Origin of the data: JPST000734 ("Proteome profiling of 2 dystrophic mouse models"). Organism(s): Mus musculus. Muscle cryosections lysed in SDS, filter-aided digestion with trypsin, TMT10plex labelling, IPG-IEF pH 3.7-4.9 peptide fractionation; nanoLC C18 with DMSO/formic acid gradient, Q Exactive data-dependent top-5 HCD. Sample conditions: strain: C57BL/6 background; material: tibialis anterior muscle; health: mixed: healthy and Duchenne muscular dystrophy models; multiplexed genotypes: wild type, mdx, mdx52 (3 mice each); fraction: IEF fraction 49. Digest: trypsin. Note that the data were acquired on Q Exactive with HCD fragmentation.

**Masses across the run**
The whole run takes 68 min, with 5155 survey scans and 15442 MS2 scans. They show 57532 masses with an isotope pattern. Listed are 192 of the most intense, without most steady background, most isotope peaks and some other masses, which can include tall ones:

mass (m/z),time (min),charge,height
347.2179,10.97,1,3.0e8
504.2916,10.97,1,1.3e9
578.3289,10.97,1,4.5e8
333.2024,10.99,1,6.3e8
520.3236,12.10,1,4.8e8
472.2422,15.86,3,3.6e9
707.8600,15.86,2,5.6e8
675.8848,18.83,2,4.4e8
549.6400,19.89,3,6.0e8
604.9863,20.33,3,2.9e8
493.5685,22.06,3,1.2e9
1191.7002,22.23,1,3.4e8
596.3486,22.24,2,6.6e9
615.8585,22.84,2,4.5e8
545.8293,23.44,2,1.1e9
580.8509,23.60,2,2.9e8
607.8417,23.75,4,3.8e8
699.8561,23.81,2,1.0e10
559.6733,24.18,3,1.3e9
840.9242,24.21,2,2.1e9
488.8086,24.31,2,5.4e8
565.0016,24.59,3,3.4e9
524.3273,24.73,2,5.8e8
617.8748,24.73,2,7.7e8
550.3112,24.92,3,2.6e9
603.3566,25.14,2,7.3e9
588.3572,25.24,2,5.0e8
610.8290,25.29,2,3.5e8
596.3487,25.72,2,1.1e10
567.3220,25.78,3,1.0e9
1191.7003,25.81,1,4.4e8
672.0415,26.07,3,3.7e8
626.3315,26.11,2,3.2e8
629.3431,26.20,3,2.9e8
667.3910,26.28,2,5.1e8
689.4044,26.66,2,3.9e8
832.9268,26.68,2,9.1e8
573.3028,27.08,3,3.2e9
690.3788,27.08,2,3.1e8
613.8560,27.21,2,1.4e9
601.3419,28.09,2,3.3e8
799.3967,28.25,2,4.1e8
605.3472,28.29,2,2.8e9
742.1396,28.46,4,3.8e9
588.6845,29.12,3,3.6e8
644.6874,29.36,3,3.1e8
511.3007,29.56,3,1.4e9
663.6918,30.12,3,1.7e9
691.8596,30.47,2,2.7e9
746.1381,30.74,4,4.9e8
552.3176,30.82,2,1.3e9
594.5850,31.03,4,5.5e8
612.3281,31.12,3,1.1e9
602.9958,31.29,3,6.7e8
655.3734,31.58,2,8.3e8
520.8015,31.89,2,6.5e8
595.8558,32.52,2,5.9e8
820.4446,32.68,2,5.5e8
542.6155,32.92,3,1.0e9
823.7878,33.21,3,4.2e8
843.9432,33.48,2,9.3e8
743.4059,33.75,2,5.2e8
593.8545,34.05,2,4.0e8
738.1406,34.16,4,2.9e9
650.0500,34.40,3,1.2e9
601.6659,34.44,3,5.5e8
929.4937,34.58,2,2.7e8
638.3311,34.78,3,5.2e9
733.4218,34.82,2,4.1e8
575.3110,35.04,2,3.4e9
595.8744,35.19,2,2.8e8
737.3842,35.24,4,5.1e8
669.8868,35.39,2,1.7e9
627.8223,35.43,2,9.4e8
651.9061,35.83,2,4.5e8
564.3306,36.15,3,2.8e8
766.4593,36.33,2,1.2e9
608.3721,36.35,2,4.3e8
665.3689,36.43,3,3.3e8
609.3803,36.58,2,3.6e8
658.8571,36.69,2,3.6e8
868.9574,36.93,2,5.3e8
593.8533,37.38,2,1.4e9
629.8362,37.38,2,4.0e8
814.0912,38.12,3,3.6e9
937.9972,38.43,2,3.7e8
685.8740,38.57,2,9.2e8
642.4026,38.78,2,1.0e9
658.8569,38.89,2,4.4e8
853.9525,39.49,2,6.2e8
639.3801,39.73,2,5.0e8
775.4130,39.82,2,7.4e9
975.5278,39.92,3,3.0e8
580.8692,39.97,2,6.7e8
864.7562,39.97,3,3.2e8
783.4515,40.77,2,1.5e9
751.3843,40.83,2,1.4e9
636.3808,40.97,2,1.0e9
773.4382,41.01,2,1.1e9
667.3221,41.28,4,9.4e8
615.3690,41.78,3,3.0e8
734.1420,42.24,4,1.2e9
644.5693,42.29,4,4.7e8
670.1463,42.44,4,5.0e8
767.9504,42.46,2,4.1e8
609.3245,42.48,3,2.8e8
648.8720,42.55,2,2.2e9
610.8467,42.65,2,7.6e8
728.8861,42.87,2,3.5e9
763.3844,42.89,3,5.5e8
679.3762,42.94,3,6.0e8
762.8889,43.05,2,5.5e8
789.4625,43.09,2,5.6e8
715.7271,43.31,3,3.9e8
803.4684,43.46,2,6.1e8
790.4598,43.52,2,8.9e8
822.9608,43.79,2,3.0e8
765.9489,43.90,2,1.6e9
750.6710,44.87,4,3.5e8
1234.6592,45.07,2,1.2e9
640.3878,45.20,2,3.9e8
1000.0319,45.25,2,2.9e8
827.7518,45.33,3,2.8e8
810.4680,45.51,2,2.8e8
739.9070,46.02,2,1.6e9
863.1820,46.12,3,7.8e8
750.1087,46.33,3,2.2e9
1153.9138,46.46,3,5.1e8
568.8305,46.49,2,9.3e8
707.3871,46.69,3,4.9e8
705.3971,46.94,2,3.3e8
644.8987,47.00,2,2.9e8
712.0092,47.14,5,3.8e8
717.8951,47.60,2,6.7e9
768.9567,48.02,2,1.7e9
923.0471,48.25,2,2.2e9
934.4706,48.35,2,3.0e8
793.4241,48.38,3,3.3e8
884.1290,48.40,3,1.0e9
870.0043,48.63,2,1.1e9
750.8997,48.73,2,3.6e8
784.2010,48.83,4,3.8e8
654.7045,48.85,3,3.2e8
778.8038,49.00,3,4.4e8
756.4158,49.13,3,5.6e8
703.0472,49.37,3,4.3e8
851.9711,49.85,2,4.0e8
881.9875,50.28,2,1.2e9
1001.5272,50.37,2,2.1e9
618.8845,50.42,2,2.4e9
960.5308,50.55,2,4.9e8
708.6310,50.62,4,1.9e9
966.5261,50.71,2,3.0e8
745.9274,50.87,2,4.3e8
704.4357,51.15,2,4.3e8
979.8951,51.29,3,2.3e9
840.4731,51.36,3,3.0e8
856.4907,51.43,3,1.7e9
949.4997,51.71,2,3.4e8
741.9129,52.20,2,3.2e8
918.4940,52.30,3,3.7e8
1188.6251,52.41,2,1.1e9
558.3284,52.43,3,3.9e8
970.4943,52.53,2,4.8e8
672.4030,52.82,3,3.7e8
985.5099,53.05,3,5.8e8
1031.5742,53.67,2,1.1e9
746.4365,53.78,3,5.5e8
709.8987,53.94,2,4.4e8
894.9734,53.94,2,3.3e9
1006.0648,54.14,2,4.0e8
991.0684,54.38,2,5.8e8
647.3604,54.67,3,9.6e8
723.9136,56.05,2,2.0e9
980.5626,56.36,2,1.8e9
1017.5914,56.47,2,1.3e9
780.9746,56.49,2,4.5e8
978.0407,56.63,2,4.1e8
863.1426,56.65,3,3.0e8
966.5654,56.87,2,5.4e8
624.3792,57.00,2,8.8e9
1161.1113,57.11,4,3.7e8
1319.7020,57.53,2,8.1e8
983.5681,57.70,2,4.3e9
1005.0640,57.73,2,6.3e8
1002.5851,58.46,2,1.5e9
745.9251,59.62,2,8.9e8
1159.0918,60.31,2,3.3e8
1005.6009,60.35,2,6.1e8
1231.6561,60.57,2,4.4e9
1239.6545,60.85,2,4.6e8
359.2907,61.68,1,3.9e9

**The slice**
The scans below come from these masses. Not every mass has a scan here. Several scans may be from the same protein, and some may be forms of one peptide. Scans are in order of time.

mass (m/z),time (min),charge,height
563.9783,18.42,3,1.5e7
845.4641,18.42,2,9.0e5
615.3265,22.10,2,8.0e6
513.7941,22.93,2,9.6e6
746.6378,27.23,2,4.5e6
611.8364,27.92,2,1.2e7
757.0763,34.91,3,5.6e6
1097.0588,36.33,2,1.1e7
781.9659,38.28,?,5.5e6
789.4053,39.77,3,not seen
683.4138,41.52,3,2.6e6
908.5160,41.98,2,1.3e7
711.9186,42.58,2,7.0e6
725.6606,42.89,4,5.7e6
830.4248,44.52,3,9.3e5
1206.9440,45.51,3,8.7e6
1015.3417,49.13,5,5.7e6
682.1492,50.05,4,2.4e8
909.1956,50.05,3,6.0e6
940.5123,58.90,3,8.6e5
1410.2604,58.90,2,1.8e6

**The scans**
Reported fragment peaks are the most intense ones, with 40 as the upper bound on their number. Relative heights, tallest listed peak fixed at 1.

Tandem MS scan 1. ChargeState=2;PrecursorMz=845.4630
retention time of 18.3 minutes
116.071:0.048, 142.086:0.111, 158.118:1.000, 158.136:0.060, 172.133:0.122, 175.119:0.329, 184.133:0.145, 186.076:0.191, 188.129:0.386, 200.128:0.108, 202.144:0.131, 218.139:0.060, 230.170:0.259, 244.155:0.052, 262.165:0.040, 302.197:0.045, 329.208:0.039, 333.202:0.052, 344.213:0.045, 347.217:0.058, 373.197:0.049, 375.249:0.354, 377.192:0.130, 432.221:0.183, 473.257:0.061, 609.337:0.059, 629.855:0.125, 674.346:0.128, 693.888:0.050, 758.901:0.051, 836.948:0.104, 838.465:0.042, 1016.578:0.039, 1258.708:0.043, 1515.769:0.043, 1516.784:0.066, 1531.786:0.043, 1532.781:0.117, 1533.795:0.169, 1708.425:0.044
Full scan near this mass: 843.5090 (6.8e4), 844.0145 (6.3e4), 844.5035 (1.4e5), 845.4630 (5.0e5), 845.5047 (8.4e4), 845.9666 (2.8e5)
Leading candidate: (tmt)-NEK(tmt)GEIEQER - 99%
Protein: Plasma membrane calcium-transporting ATPase 2 (Atp2b2, Q9R0K7) (or a close relative)
Ions assigned: 175.119 is y1, 230.170 is intact tag, 432.221 is y3, 674.346 is y5, 629.855 is b7^2+, 836.948 is precursor-17^2+, 473.257 is b2, 609.337 is y8^2+, 693.888 is b8^2+, 344.213 is b1, 1258.708 is b7, 1016.578 is b5

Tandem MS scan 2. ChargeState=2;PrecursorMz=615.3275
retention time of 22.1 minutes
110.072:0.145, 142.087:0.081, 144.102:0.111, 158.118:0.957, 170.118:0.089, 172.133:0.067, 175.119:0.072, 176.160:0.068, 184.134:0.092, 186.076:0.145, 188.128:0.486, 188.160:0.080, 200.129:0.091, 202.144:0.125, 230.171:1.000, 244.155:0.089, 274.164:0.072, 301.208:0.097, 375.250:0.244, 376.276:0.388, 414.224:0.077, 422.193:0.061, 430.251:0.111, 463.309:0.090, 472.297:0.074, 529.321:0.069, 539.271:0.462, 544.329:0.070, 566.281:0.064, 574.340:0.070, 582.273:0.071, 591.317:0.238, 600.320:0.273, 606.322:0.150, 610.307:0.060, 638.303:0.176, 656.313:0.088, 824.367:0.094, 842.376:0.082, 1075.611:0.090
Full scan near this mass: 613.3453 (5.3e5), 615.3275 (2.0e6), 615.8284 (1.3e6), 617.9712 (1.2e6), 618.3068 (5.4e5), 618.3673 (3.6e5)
Leading candidate: none found

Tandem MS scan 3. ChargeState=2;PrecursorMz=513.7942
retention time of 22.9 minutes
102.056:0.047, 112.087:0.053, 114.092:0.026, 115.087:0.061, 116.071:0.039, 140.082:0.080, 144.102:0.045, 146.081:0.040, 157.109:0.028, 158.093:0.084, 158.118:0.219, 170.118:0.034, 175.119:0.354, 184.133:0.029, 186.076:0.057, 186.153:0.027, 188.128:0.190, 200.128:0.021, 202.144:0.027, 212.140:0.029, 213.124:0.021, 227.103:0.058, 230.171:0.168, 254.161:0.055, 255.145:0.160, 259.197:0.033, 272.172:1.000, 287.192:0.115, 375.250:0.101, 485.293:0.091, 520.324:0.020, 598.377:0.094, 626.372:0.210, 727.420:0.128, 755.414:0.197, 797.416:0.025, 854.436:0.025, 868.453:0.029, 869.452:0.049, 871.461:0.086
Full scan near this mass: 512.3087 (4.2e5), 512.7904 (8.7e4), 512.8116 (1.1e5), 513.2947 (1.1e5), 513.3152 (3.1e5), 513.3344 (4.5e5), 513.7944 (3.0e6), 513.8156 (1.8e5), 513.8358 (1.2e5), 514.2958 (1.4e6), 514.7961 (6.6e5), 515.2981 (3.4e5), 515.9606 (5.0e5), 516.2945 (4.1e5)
Leading candidate: (tmt)-GPEIEPR - 95%
Protein: Spermine oxidase (Smox, Q99K82)
Ions assigned: 272.172 is y2, 175.119 is y1, 626.372 is b4, 755.414 is b5, 230.171 is intact tag, 255.145 is y2-17, 727.420 is a5, 287.192 is b1, 598.377 is a4, 485.293 is a3, 158.093 is y1-17, 227.103 is int(PE), 254.161 is y2-18, 112.087 is Imm-R-17, 102.056 is Imm-E, 259.197 is a1, 157.109 is y1-18

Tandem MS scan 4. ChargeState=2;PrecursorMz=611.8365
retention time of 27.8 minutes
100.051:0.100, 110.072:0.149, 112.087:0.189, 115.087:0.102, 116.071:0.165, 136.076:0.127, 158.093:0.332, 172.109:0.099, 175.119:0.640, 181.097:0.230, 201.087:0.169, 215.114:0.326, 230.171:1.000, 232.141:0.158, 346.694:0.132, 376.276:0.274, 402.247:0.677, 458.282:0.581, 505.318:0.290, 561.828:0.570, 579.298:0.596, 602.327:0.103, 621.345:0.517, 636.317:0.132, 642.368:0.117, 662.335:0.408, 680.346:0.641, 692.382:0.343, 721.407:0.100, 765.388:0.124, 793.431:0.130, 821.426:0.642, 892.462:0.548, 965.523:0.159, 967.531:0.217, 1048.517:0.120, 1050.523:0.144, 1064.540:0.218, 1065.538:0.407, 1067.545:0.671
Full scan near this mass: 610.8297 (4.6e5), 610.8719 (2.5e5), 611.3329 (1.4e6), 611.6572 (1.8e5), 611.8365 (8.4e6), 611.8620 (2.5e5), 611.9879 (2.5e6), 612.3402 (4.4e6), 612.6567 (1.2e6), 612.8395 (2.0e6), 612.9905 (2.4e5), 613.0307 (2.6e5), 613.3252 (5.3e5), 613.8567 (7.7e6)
Leading candidate: (tmt)-K(succ)YAEAVGR - 90%
Protein: Phosphoglycerate kinase 1 (Pgk1, P09411)
Ions assigned: 230.171 is intact tag, 402.247 is y4, 821.426 is b4, 175.119 is y1, 458.282 is b1, 892.462 is b5, 621.345 is b2, 692.382 is b3, 158.093 is y1-17, 215.114 is y2-17, 112.087 is Imm-R-17, 201.087 is int(AE), 232.141 is y2, 793.431 is a4, 136.076 is Imm-Y, 765.388 is y7, 602.327 is y6

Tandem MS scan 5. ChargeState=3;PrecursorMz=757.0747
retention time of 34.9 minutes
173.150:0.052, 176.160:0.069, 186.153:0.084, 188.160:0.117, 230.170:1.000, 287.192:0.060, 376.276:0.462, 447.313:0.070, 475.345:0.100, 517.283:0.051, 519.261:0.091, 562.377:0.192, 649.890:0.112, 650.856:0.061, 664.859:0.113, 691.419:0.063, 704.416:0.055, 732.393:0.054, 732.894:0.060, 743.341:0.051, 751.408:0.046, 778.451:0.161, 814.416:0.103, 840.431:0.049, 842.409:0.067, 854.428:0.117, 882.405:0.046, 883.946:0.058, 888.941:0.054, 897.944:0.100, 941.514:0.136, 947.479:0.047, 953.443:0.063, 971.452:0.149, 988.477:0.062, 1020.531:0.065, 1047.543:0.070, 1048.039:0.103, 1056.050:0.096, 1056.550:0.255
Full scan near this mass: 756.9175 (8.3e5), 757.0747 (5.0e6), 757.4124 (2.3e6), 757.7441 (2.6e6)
Leading candidate: (tmt)-GTED(-h2o)EVEK(tmt)YSESVK(tmt) - 75% or (tmt)-GTEDE(-h2o)VEK(tmt)YSESVK(tmt) - 15%
The doubt is over which residue is modified.
Protein: Tropomyosin beta chain (Tpm2, P58774)
Ions assigned, taking the likeliest candidate: 230.170 is intact tag, 376.276 is y1, 562.377 is y3, 778.451 is y5, 971.452 is b7, 941.514 is y6, 854.428 is b11^2+, 664.859 is b8^2+, 649.890 is y7^2+, 814.416 is a6, 897.944 is b12^2+, 475.345 is y2, 842.409 is b6, 953.443 is b7-18, 691.419 is y4, 287.192 is b1, 888.941 is b12-18^2+, 743.341 is b5, 517.283 is b3, 947.479 is b13^2+, 751.408 is precursor-17^3+

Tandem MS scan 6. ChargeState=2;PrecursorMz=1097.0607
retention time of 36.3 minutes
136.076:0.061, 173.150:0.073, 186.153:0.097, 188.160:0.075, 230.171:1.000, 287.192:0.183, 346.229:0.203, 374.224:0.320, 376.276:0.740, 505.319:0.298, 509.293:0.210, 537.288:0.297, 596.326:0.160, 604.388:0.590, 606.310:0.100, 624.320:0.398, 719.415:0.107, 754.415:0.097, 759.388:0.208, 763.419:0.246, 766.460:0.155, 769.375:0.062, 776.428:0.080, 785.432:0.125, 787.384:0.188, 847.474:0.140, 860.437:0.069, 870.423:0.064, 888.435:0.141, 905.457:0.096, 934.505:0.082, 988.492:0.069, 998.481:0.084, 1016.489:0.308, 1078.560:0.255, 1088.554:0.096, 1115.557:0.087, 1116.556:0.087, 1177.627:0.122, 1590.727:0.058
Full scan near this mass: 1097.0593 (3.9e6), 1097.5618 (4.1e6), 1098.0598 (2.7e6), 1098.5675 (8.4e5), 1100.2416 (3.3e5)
Leading candidate: (tmt)-GSYSYTQVGSSGADVEK(tmt) - 99%
Protein: Spermine oxidase (Smox, Q99K82)
Ions assigned: 230.171 is intact tag, 376.276 is y1, 604.388 is y3, 624.320 is b4, 374.224 is b2, 1016.489 is b7, 505.319 is y2, 537.288 is b3, 1078.560 is y9, 509.293 is a3, 759.388 is a5, 346.229 is a2, 787.384 is b5, 287.192 is b1, 596.326 is a4, 888.435 is b6, 847.474 is y6, 1177.627 is y10, 719.415 is y4, 606.310 is b4-18, 1088.554 is precursor-17^2+, 1116.556 is b8 isotope, 1115.557 is b8, 998.481 is b7-18, 934.505 is y7, 860.437 is a6, 988.492 is a7, 870.423 is b6-18, 769.375 is b5-18, 136.076 is Imm-Y

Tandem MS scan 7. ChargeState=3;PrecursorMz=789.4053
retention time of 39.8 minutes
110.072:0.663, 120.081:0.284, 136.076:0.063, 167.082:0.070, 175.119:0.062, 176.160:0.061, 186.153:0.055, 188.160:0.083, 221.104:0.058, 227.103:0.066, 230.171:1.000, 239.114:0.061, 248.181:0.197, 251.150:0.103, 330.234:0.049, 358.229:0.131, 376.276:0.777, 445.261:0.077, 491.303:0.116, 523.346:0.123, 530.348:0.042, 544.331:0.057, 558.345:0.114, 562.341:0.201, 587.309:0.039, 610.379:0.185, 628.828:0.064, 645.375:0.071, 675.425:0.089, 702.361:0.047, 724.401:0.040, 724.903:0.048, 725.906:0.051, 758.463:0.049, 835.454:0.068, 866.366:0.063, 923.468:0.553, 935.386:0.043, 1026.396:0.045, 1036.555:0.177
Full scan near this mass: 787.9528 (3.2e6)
Leading candidate: (tmt)-QSISYDLHTEQC(cam)IADK(tmt) - 99%
Protein: Endoribonuclease Dicer (Dicer1, Q8R418)
Ions assigned: 230.171 is intact tag, 376.276 is y1, 110.072 is Imm-H, 923.468 is b6, 562.341 is y3, 1036.555 is b7, 358.229 is b1, 491.303 is y2, 558.345 is b3, 251.150 is int(LH), 675.425 is y4, 445.261 is b2, 645.375 is b4, 835.454 is y5, 628.828 is b9-18^2+, 136.076 is Imm-Y, 239.114 is int(HT), 221.104 is int(HT-18), 544.331 is y3-18, 330.234 is a1, 702.361 is b10^2+, 530.348 is a3, 587.309 is b8^2+

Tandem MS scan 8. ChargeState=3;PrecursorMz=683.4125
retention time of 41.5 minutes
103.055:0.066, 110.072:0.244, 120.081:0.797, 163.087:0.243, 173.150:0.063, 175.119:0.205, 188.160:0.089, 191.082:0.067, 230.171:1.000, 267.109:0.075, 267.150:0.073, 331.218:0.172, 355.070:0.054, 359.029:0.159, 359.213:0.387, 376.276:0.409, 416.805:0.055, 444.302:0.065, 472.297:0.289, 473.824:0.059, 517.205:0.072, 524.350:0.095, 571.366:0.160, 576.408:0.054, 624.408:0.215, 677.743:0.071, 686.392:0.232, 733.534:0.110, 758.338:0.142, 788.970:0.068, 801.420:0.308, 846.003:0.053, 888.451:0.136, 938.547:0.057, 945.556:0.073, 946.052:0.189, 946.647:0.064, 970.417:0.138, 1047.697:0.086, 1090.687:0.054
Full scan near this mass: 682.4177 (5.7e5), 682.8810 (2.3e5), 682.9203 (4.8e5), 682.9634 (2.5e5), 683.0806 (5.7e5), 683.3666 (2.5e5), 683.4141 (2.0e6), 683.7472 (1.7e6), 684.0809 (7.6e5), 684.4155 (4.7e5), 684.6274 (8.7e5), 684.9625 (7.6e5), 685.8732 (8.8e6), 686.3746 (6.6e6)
Leading candidate: (tmt)-ELVDDSITNVK(tmt)K(tmt) - 99%
Protein: Protein-L-isoaspartate(D-aspartate) O-methyltransferase (Pcmt1, P23506)
Ions assigned: 230.171 is intact tag, 376.276 is y1, 359.213 is b1, 801.420 is b5, 472.297 is b2, 686.392 is b4, 624.408 is y7^2+, 331.218 is a1, 571.366 is b3, 888.451 is b6, 733.534 is y2, 524.350 is y5^2+, 1047.697 is y5, 677.743 is precursor-17^3+, 788.970 is y10^2+, 444.302 is a2, 946.647 is y4, 473.824 is y4^2+, 416.805 is y3^2+

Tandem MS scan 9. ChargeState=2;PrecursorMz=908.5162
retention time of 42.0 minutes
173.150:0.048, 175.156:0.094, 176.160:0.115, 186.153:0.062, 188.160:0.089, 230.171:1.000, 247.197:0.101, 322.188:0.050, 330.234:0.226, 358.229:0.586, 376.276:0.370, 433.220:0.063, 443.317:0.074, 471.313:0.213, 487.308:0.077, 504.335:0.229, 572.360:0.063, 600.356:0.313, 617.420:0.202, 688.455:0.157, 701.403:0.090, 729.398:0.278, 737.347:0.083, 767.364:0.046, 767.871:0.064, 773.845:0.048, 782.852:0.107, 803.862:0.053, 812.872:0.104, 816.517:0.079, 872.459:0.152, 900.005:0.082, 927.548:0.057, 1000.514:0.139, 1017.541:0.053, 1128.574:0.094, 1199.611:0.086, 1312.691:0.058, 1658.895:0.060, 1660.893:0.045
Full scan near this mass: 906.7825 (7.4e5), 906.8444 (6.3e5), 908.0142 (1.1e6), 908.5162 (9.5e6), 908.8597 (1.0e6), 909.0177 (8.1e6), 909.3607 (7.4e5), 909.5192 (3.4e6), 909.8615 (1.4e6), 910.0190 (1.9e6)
Leading candidate: (tmt)-QLEEE(me)QQALQK(tmt) - 90%
Protein: Tropomyosin beta chain (Tpm2, P58774)
Ions assigned: 230.171 is intact tag, 358.229 is b1, 376.276 is y1, 600.356 is b3, 729.398 is b4, 504.335 is y2, 330.234 is a1, 471.313 is b2, 617.420 is y3, 688.455 is y4, 872.459 is b5, 1000.514 is b6, 1128.574 is b7, 701.403 is a4, 1199.611 is b8, 900.005 is precursor-17^2+, 816.517 is y5, 487.308 is y2-17, 443.317 is a2, 572.360 is a3, 1312.691 is b9, 927.548 is y6-17

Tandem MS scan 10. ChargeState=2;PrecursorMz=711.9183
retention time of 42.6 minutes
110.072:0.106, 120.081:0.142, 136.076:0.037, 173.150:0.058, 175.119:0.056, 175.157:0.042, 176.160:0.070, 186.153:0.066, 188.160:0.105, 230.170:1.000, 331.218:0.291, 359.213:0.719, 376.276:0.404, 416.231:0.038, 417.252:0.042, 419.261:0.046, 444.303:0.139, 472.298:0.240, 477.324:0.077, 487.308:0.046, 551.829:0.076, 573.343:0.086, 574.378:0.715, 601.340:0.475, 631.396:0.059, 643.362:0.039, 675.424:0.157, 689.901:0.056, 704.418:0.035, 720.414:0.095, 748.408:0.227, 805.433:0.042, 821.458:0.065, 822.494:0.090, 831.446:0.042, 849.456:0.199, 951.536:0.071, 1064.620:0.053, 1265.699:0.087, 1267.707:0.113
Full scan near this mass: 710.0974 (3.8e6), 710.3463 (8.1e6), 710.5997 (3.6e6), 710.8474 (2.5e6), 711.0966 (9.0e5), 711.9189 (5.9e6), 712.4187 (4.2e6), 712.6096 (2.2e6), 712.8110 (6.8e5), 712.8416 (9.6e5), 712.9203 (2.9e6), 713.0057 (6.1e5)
Leading candidate: (tmt)-EIEFTPTK(tmt) - 99%
Protein: Acetyl-CoA carboxylase 2 (Acacb, E9Q4Z2)
Ions assigned: 230.170 is intact tag, 359.213 is b1, 574.378 is y3, 601.340 is b3, 376.276 is y1, 331.218 is a1, 472.298 is b2, 748.408 is b4, 849.456 is b5, 675.424 is y4, 120.081 is Imm-F, 444.303 is a2, 720.414 is a4, 822.494 is y5, 573.343 is a3, 477.324 is y2, 951.536 is y6, 821.458 is a5, 1064.620 is y7, 831.446 is b5-18

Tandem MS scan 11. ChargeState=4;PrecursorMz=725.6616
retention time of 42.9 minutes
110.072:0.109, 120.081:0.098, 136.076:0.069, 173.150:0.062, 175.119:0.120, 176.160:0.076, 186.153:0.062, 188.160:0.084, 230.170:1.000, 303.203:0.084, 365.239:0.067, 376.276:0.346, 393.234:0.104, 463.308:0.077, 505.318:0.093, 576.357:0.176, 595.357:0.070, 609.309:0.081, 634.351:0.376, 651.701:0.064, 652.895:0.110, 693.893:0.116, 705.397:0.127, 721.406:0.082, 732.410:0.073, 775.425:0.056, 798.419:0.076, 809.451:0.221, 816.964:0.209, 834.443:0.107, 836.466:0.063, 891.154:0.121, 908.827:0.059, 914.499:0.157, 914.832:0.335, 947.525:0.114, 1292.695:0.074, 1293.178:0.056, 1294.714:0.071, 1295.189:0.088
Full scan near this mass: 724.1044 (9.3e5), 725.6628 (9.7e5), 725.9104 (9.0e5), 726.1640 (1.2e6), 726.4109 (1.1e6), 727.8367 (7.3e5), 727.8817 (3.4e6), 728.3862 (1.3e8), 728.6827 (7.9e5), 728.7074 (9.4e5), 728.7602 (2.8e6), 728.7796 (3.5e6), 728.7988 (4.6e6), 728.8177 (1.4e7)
Leading candidate: (tmt)-YSESVK(tmt)DAQEK(tmt)LEQ(deam)AEK(tmt) - 99%
Protein: Tropomyosin beta chain (Tpm2, P58774)
Ions assigned: 230.170 is intact tag, 634.351 is b7^2+, 376.276 is y1, 816.964 is y10^2+, 576.357 is y3, 705.397 is y4, 947.525 is y6, 652.895 is y7^2+, 834.443 is y5, 393.234 is b1, 505.318 is y2, 721.406 is precursor-17^4+, 609.309 is b3, 798.419 is b10^2+, 732.410 is b13^3+, 136.076 is Imm-Y, 365.239 is a1, 651.701 is b11^3+, 836.466 is y16^3+, 775.425 is b14^3+

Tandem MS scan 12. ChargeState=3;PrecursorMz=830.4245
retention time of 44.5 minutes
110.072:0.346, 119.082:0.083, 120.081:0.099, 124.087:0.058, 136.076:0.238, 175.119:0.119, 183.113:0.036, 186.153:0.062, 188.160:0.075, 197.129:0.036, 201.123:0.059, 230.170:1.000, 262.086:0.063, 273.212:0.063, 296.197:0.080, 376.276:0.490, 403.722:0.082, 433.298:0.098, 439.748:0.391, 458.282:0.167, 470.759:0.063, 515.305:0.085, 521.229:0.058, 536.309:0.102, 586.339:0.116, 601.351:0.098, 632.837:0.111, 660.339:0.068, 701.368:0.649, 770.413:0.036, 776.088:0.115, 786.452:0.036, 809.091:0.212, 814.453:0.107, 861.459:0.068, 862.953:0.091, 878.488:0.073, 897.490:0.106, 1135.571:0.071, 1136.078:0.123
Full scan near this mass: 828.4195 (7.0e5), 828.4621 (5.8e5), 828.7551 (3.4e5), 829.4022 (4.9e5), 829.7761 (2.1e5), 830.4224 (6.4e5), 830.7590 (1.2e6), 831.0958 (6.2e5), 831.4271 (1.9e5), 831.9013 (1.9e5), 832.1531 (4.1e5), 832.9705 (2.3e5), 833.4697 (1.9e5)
Leading candidate: (tmt)-K(succ)GADIM(ox)YTGTLDC(cam)WRK(tmt) - 90%
Protein: ADP/ATP translocase 1 (Slc25a4, P48962)
Ions assigned: 230.170 is intact tag, 701.368 is b4, 376.276 is y1, 439.748 is y4^2+, 136.076 is Imm-Y, 809.091 is precursor-64^3+, 458.282 is b1, 586.339 is b3, 632.837 is y8^2+, 814.453 is b5, 897.490 is b6-64, 515.305 is b2, 878.488 is y4, 861.459 is y4-17, 786.452 is a5

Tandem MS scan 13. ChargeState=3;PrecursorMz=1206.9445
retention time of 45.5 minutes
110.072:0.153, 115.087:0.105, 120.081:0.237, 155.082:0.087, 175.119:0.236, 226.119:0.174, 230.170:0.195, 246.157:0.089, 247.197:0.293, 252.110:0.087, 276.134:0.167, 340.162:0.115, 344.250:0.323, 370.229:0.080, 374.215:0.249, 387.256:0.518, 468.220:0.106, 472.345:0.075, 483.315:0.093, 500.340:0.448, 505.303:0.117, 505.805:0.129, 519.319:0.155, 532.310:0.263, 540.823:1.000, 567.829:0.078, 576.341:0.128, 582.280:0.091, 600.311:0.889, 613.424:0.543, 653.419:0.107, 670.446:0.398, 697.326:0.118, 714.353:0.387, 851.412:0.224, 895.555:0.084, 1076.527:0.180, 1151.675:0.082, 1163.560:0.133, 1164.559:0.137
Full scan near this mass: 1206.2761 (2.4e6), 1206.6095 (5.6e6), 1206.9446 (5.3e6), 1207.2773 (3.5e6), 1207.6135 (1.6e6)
Leading candidate: (tmt)-RLLGPQ(deam)NAAAVFQAQNSDVQDSPQHNPEQAR as its M+2 isotope - 80% or (tmt)-RLLGPQN(deam)AAAVFQAQNSDVQDSPQHNPEQAR as its M+2 isotope - 5%
Protein: Myotilin (Myot, Q9JIF9)
Ions assigned, taking the likeliest candidate: 540.823 is b8^2+, 600.311 is y5, 714.353 is y6, 532.310 is b8-17^2+, 374.215 is y3, 120.081 is Imm-F, 175.119 is y1, 851.412 is y7, 230.170 is intact tag, 1076.527 is y9, 226.119 is int(PQ), 276.134 is int(FQ), 110.072 is Imm-H, 1164.559 is y10 isotope, 1163.560 is y10, 505.805 is b7^2+ isotope, 576.341 is b9^2+, 697.326 is y6-17, 505.303 is b7^2+, 582.280 is y10^2+, 246.157 is y2, 252.110 is int(HN), 155.082 is int(GP), 895.555 is b6, 1151.675 is b9, 567.829 is b9-17^2+

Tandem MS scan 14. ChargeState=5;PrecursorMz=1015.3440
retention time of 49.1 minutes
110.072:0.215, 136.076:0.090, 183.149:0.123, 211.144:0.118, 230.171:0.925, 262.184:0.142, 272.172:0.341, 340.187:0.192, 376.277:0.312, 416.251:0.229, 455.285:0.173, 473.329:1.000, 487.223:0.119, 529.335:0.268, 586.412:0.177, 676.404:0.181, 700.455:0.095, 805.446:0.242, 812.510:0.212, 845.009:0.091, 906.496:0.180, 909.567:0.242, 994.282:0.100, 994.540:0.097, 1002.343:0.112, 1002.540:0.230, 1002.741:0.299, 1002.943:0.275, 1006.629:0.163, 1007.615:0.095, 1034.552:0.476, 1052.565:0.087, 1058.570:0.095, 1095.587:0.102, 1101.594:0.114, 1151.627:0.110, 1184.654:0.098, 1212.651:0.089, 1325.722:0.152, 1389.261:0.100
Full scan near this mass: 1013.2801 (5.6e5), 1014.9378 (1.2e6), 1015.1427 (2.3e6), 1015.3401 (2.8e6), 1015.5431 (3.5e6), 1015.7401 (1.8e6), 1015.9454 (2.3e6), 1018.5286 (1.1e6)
Leading candidate: (tmt)-WLFETQPLEM(ox)IHQQEQQK(tmt)PEEEEGK(tmt)GPGGPPPELPK(tmt) as its M+2 isotope - 65% or (tmt)-WLFETQPLEMIHQQEQQK(tmt)PEEEEGK(tmt)GP(ox)GGPPPELPK(tmt) as its M+2 isotope - 10% or (tmt)-WLFETQP(ox)LEMIHQQEQQK(tmt)PEEEEGK(tmt)GPGGPPPELPK(tmt) as its M+2 isotope - 5%
The doubt is over which residue is modified.
Protein: Xin actin-binding repeat-containing protein 1 (Xirp1, O70373)
Ions assigned, taking the likeliest candidate: 473.329 is y2, 230.171 is intact tag, 1034.552 is b6, 376.277 is y1, 529.335 is b2, 805.446 is b4, 909.567 is y6, 416.251 is b1, 110.072 is Imm-H, 812.510 is y5, 340.187 is int(PLE), 676.404 is b3, 906.496 is b5, 586.412 is y3, 455.285 is y6^2+, 183.149 is int(PL-28), 487.223 is int(PLEM(ox)), 211.144 is int(PL), 1151.627 is y18^2+, 845.009 is y13^2+

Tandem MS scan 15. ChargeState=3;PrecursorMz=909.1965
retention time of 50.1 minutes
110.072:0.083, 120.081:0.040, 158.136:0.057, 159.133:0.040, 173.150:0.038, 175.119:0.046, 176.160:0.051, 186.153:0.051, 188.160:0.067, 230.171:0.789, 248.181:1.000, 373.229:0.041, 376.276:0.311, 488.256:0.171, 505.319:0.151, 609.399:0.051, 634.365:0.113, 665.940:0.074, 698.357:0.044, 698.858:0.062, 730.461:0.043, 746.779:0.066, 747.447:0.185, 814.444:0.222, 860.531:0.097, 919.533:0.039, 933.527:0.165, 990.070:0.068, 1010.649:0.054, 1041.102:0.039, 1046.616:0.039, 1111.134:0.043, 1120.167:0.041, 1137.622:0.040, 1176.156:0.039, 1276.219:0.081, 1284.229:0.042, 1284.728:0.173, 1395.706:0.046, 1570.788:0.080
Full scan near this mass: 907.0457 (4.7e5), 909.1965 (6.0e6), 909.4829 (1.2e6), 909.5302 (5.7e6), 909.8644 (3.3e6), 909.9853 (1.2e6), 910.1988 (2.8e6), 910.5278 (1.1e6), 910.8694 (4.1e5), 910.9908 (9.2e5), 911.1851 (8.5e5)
Leading candidate: (tmt)-E(me)DK(tmt)YEEEIK(tmt)LLEEK(tmt) - 90%
Protein: Tropomyosin beta chain (Tpm2, P58774)
Ions assigned: 230.171 is intact tag, 376.276 is y1, 747.447 is y4, 488.256 is b2, 933.527 is b9^2+, 505.319 is y2, 634.365 is y3, 860.531 is y5, 665.940 is y7^2+, 990.070 is b10^2+, 746.779 is y12^3+, 698.858 is b7^2+ isotope, 609.399 is y6^2+, 1395.706 is b7, 698.357 is b7^2+, 1111.134 is b12^2+, 730.461 is y8^2+, 373.229 is b1, 1137.622 is b5, 1046.616 is b11^2+

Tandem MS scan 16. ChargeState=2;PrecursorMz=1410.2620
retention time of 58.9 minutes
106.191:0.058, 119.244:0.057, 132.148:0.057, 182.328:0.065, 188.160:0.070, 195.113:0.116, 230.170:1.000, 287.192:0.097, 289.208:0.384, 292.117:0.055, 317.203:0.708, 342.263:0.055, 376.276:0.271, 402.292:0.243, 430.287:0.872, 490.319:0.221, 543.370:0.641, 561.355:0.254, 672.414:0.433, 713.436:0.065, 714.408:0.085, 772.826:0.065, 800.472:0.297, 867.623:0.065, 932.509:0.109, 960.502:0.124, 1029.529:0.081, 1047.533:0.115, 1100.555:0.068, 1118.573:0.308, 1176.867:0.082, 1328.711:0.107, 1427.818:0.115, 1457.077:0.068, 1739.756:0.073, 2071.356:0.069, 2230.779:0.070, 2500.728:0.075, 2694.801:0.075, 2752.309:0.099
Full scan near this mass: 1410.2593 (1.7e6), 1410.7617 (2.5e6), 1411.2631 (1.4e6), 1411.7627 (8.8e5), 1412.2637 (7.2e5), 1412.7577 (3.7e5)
Leading candidate: (tmt)-SLIEQC(cam)SAPLPPSIFM(ox)ELANK(tmt) - 99%
Protein: Farnesyl pyrophosphate synthase (Fdps, Q920E5)
Ions assigned: 230.170 is intact tag, 430.287 is b2, 317.203 is b1, 543.370 is b3, 672.414 is b4, 289.208 is a1, 1118.573 is b8, 800.472 is b5, 376.276 is y1, 561.355 is y3, 402.292 is a2, 490.319 is y2, 960.502 is b6, 195.113 is int(PP), 1047.533 is b7, 1427.818 is y11-64, 932.509 is y6-18, 1328.711 is b10, 1029.529 is b7-18, 1100.555 is b8-18

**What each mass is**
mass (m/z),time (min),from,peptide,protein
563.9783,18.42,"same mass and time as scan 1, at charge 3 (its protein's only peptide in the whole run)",(tmt)-NEK(tmt)GEIEQER,Atp2b2 (or a close relative) (rests on one peptide)
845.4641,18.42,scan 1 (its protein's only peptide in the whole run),(tmt)-NEK(tmt)GEIEQER,Atp2b2 (or a close relative) (rests on one peptide)
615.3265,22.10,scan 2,not assigned,-
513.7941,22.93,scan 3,(tmt)-GPEIEPR,Smox
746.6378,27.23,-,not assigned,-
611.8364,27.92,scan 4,(tmt)-K(succ)YAEAVGR,Pgk1
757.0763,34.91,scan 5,(tmt)-GTED(-h2o)EVEK(tmt)YSESVK(tmt) (site uncertain),Tpm2
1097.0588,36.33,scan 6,(tmt)-GSYSYTQVGSSGADVEK(tmt),Smox
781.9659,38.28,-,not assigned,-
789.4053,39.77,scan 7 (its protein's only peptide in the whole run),(tmt)-QSISYDLHTEQC(cam)IADK(tmt),Dicer1 (rests on one peptide)
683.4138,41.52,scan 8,(tmt)-ELVDDSITNVK(tmt)K(tmt),Pcmt1
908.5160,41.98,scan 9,(tmt)-QLEEE(me)QQALQK(tmt),Tpm2
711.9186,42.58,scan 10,(tmt)-EIEFTPTK(tmt),Acacb
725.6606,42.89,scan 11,(tmt)-YSESVK(tmt)DAQEK(tmt)LEQ(deam)AEK(tmt),Tpm2
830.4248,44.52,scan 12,(tmt)-K(succ)GADIM(ox)YTGTLDC(cam)WRK(tmt),Slc25a4
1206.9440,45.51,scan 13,(tmt)-RLLGPQ(deam)NAAAVFQAQNSDVQDSPQHNPEQAR as its M+2 isotope (uncertain),Myot
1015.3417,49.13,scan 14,(tmt)-WLFETQPLEM(ox)IHQQEQQK(tmt)PEEEEGK(tmt)GPGGPPPELPK(tmt) as its M+2 isotope (site uncertain),Xirp1
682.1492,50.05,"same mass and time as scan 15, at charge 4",(tmt)-E(me)DK(tmt)YEEEIK(tmt)LLEEK(tmt),Tpm2
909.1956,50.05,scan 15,(tmt)-E(me)DK(tmt)YEEEIK(tmt)LLEEK(tmt),Tpm2
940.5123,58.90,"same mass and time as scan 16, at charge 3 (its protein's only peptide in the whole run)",(tmt)-SLIEQC(cam)SAPLPPSIFM(ox)ELANK(tmt),Fdps (rests on one peptide)
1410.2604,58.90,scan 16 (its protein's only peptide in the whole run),(tmt)-SLIEQC(cam)SAPLPPSIFM(ox)ELANK(tmt),Fdps (rests on one peptide)

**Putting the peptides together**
- Scans 3 and 6: 2 peptides of Spermine oxidase (Smox, Q99K82). These scans cover residues 275-281 and 480-496 of its 555 residues.
- Scans 5, 9, 11 and 15: 4 peptides of Tropomyosin beta chain (Tpm2, P58774). These scans cover residues 38-48, 52-76 and 218-231 of its 284 residues.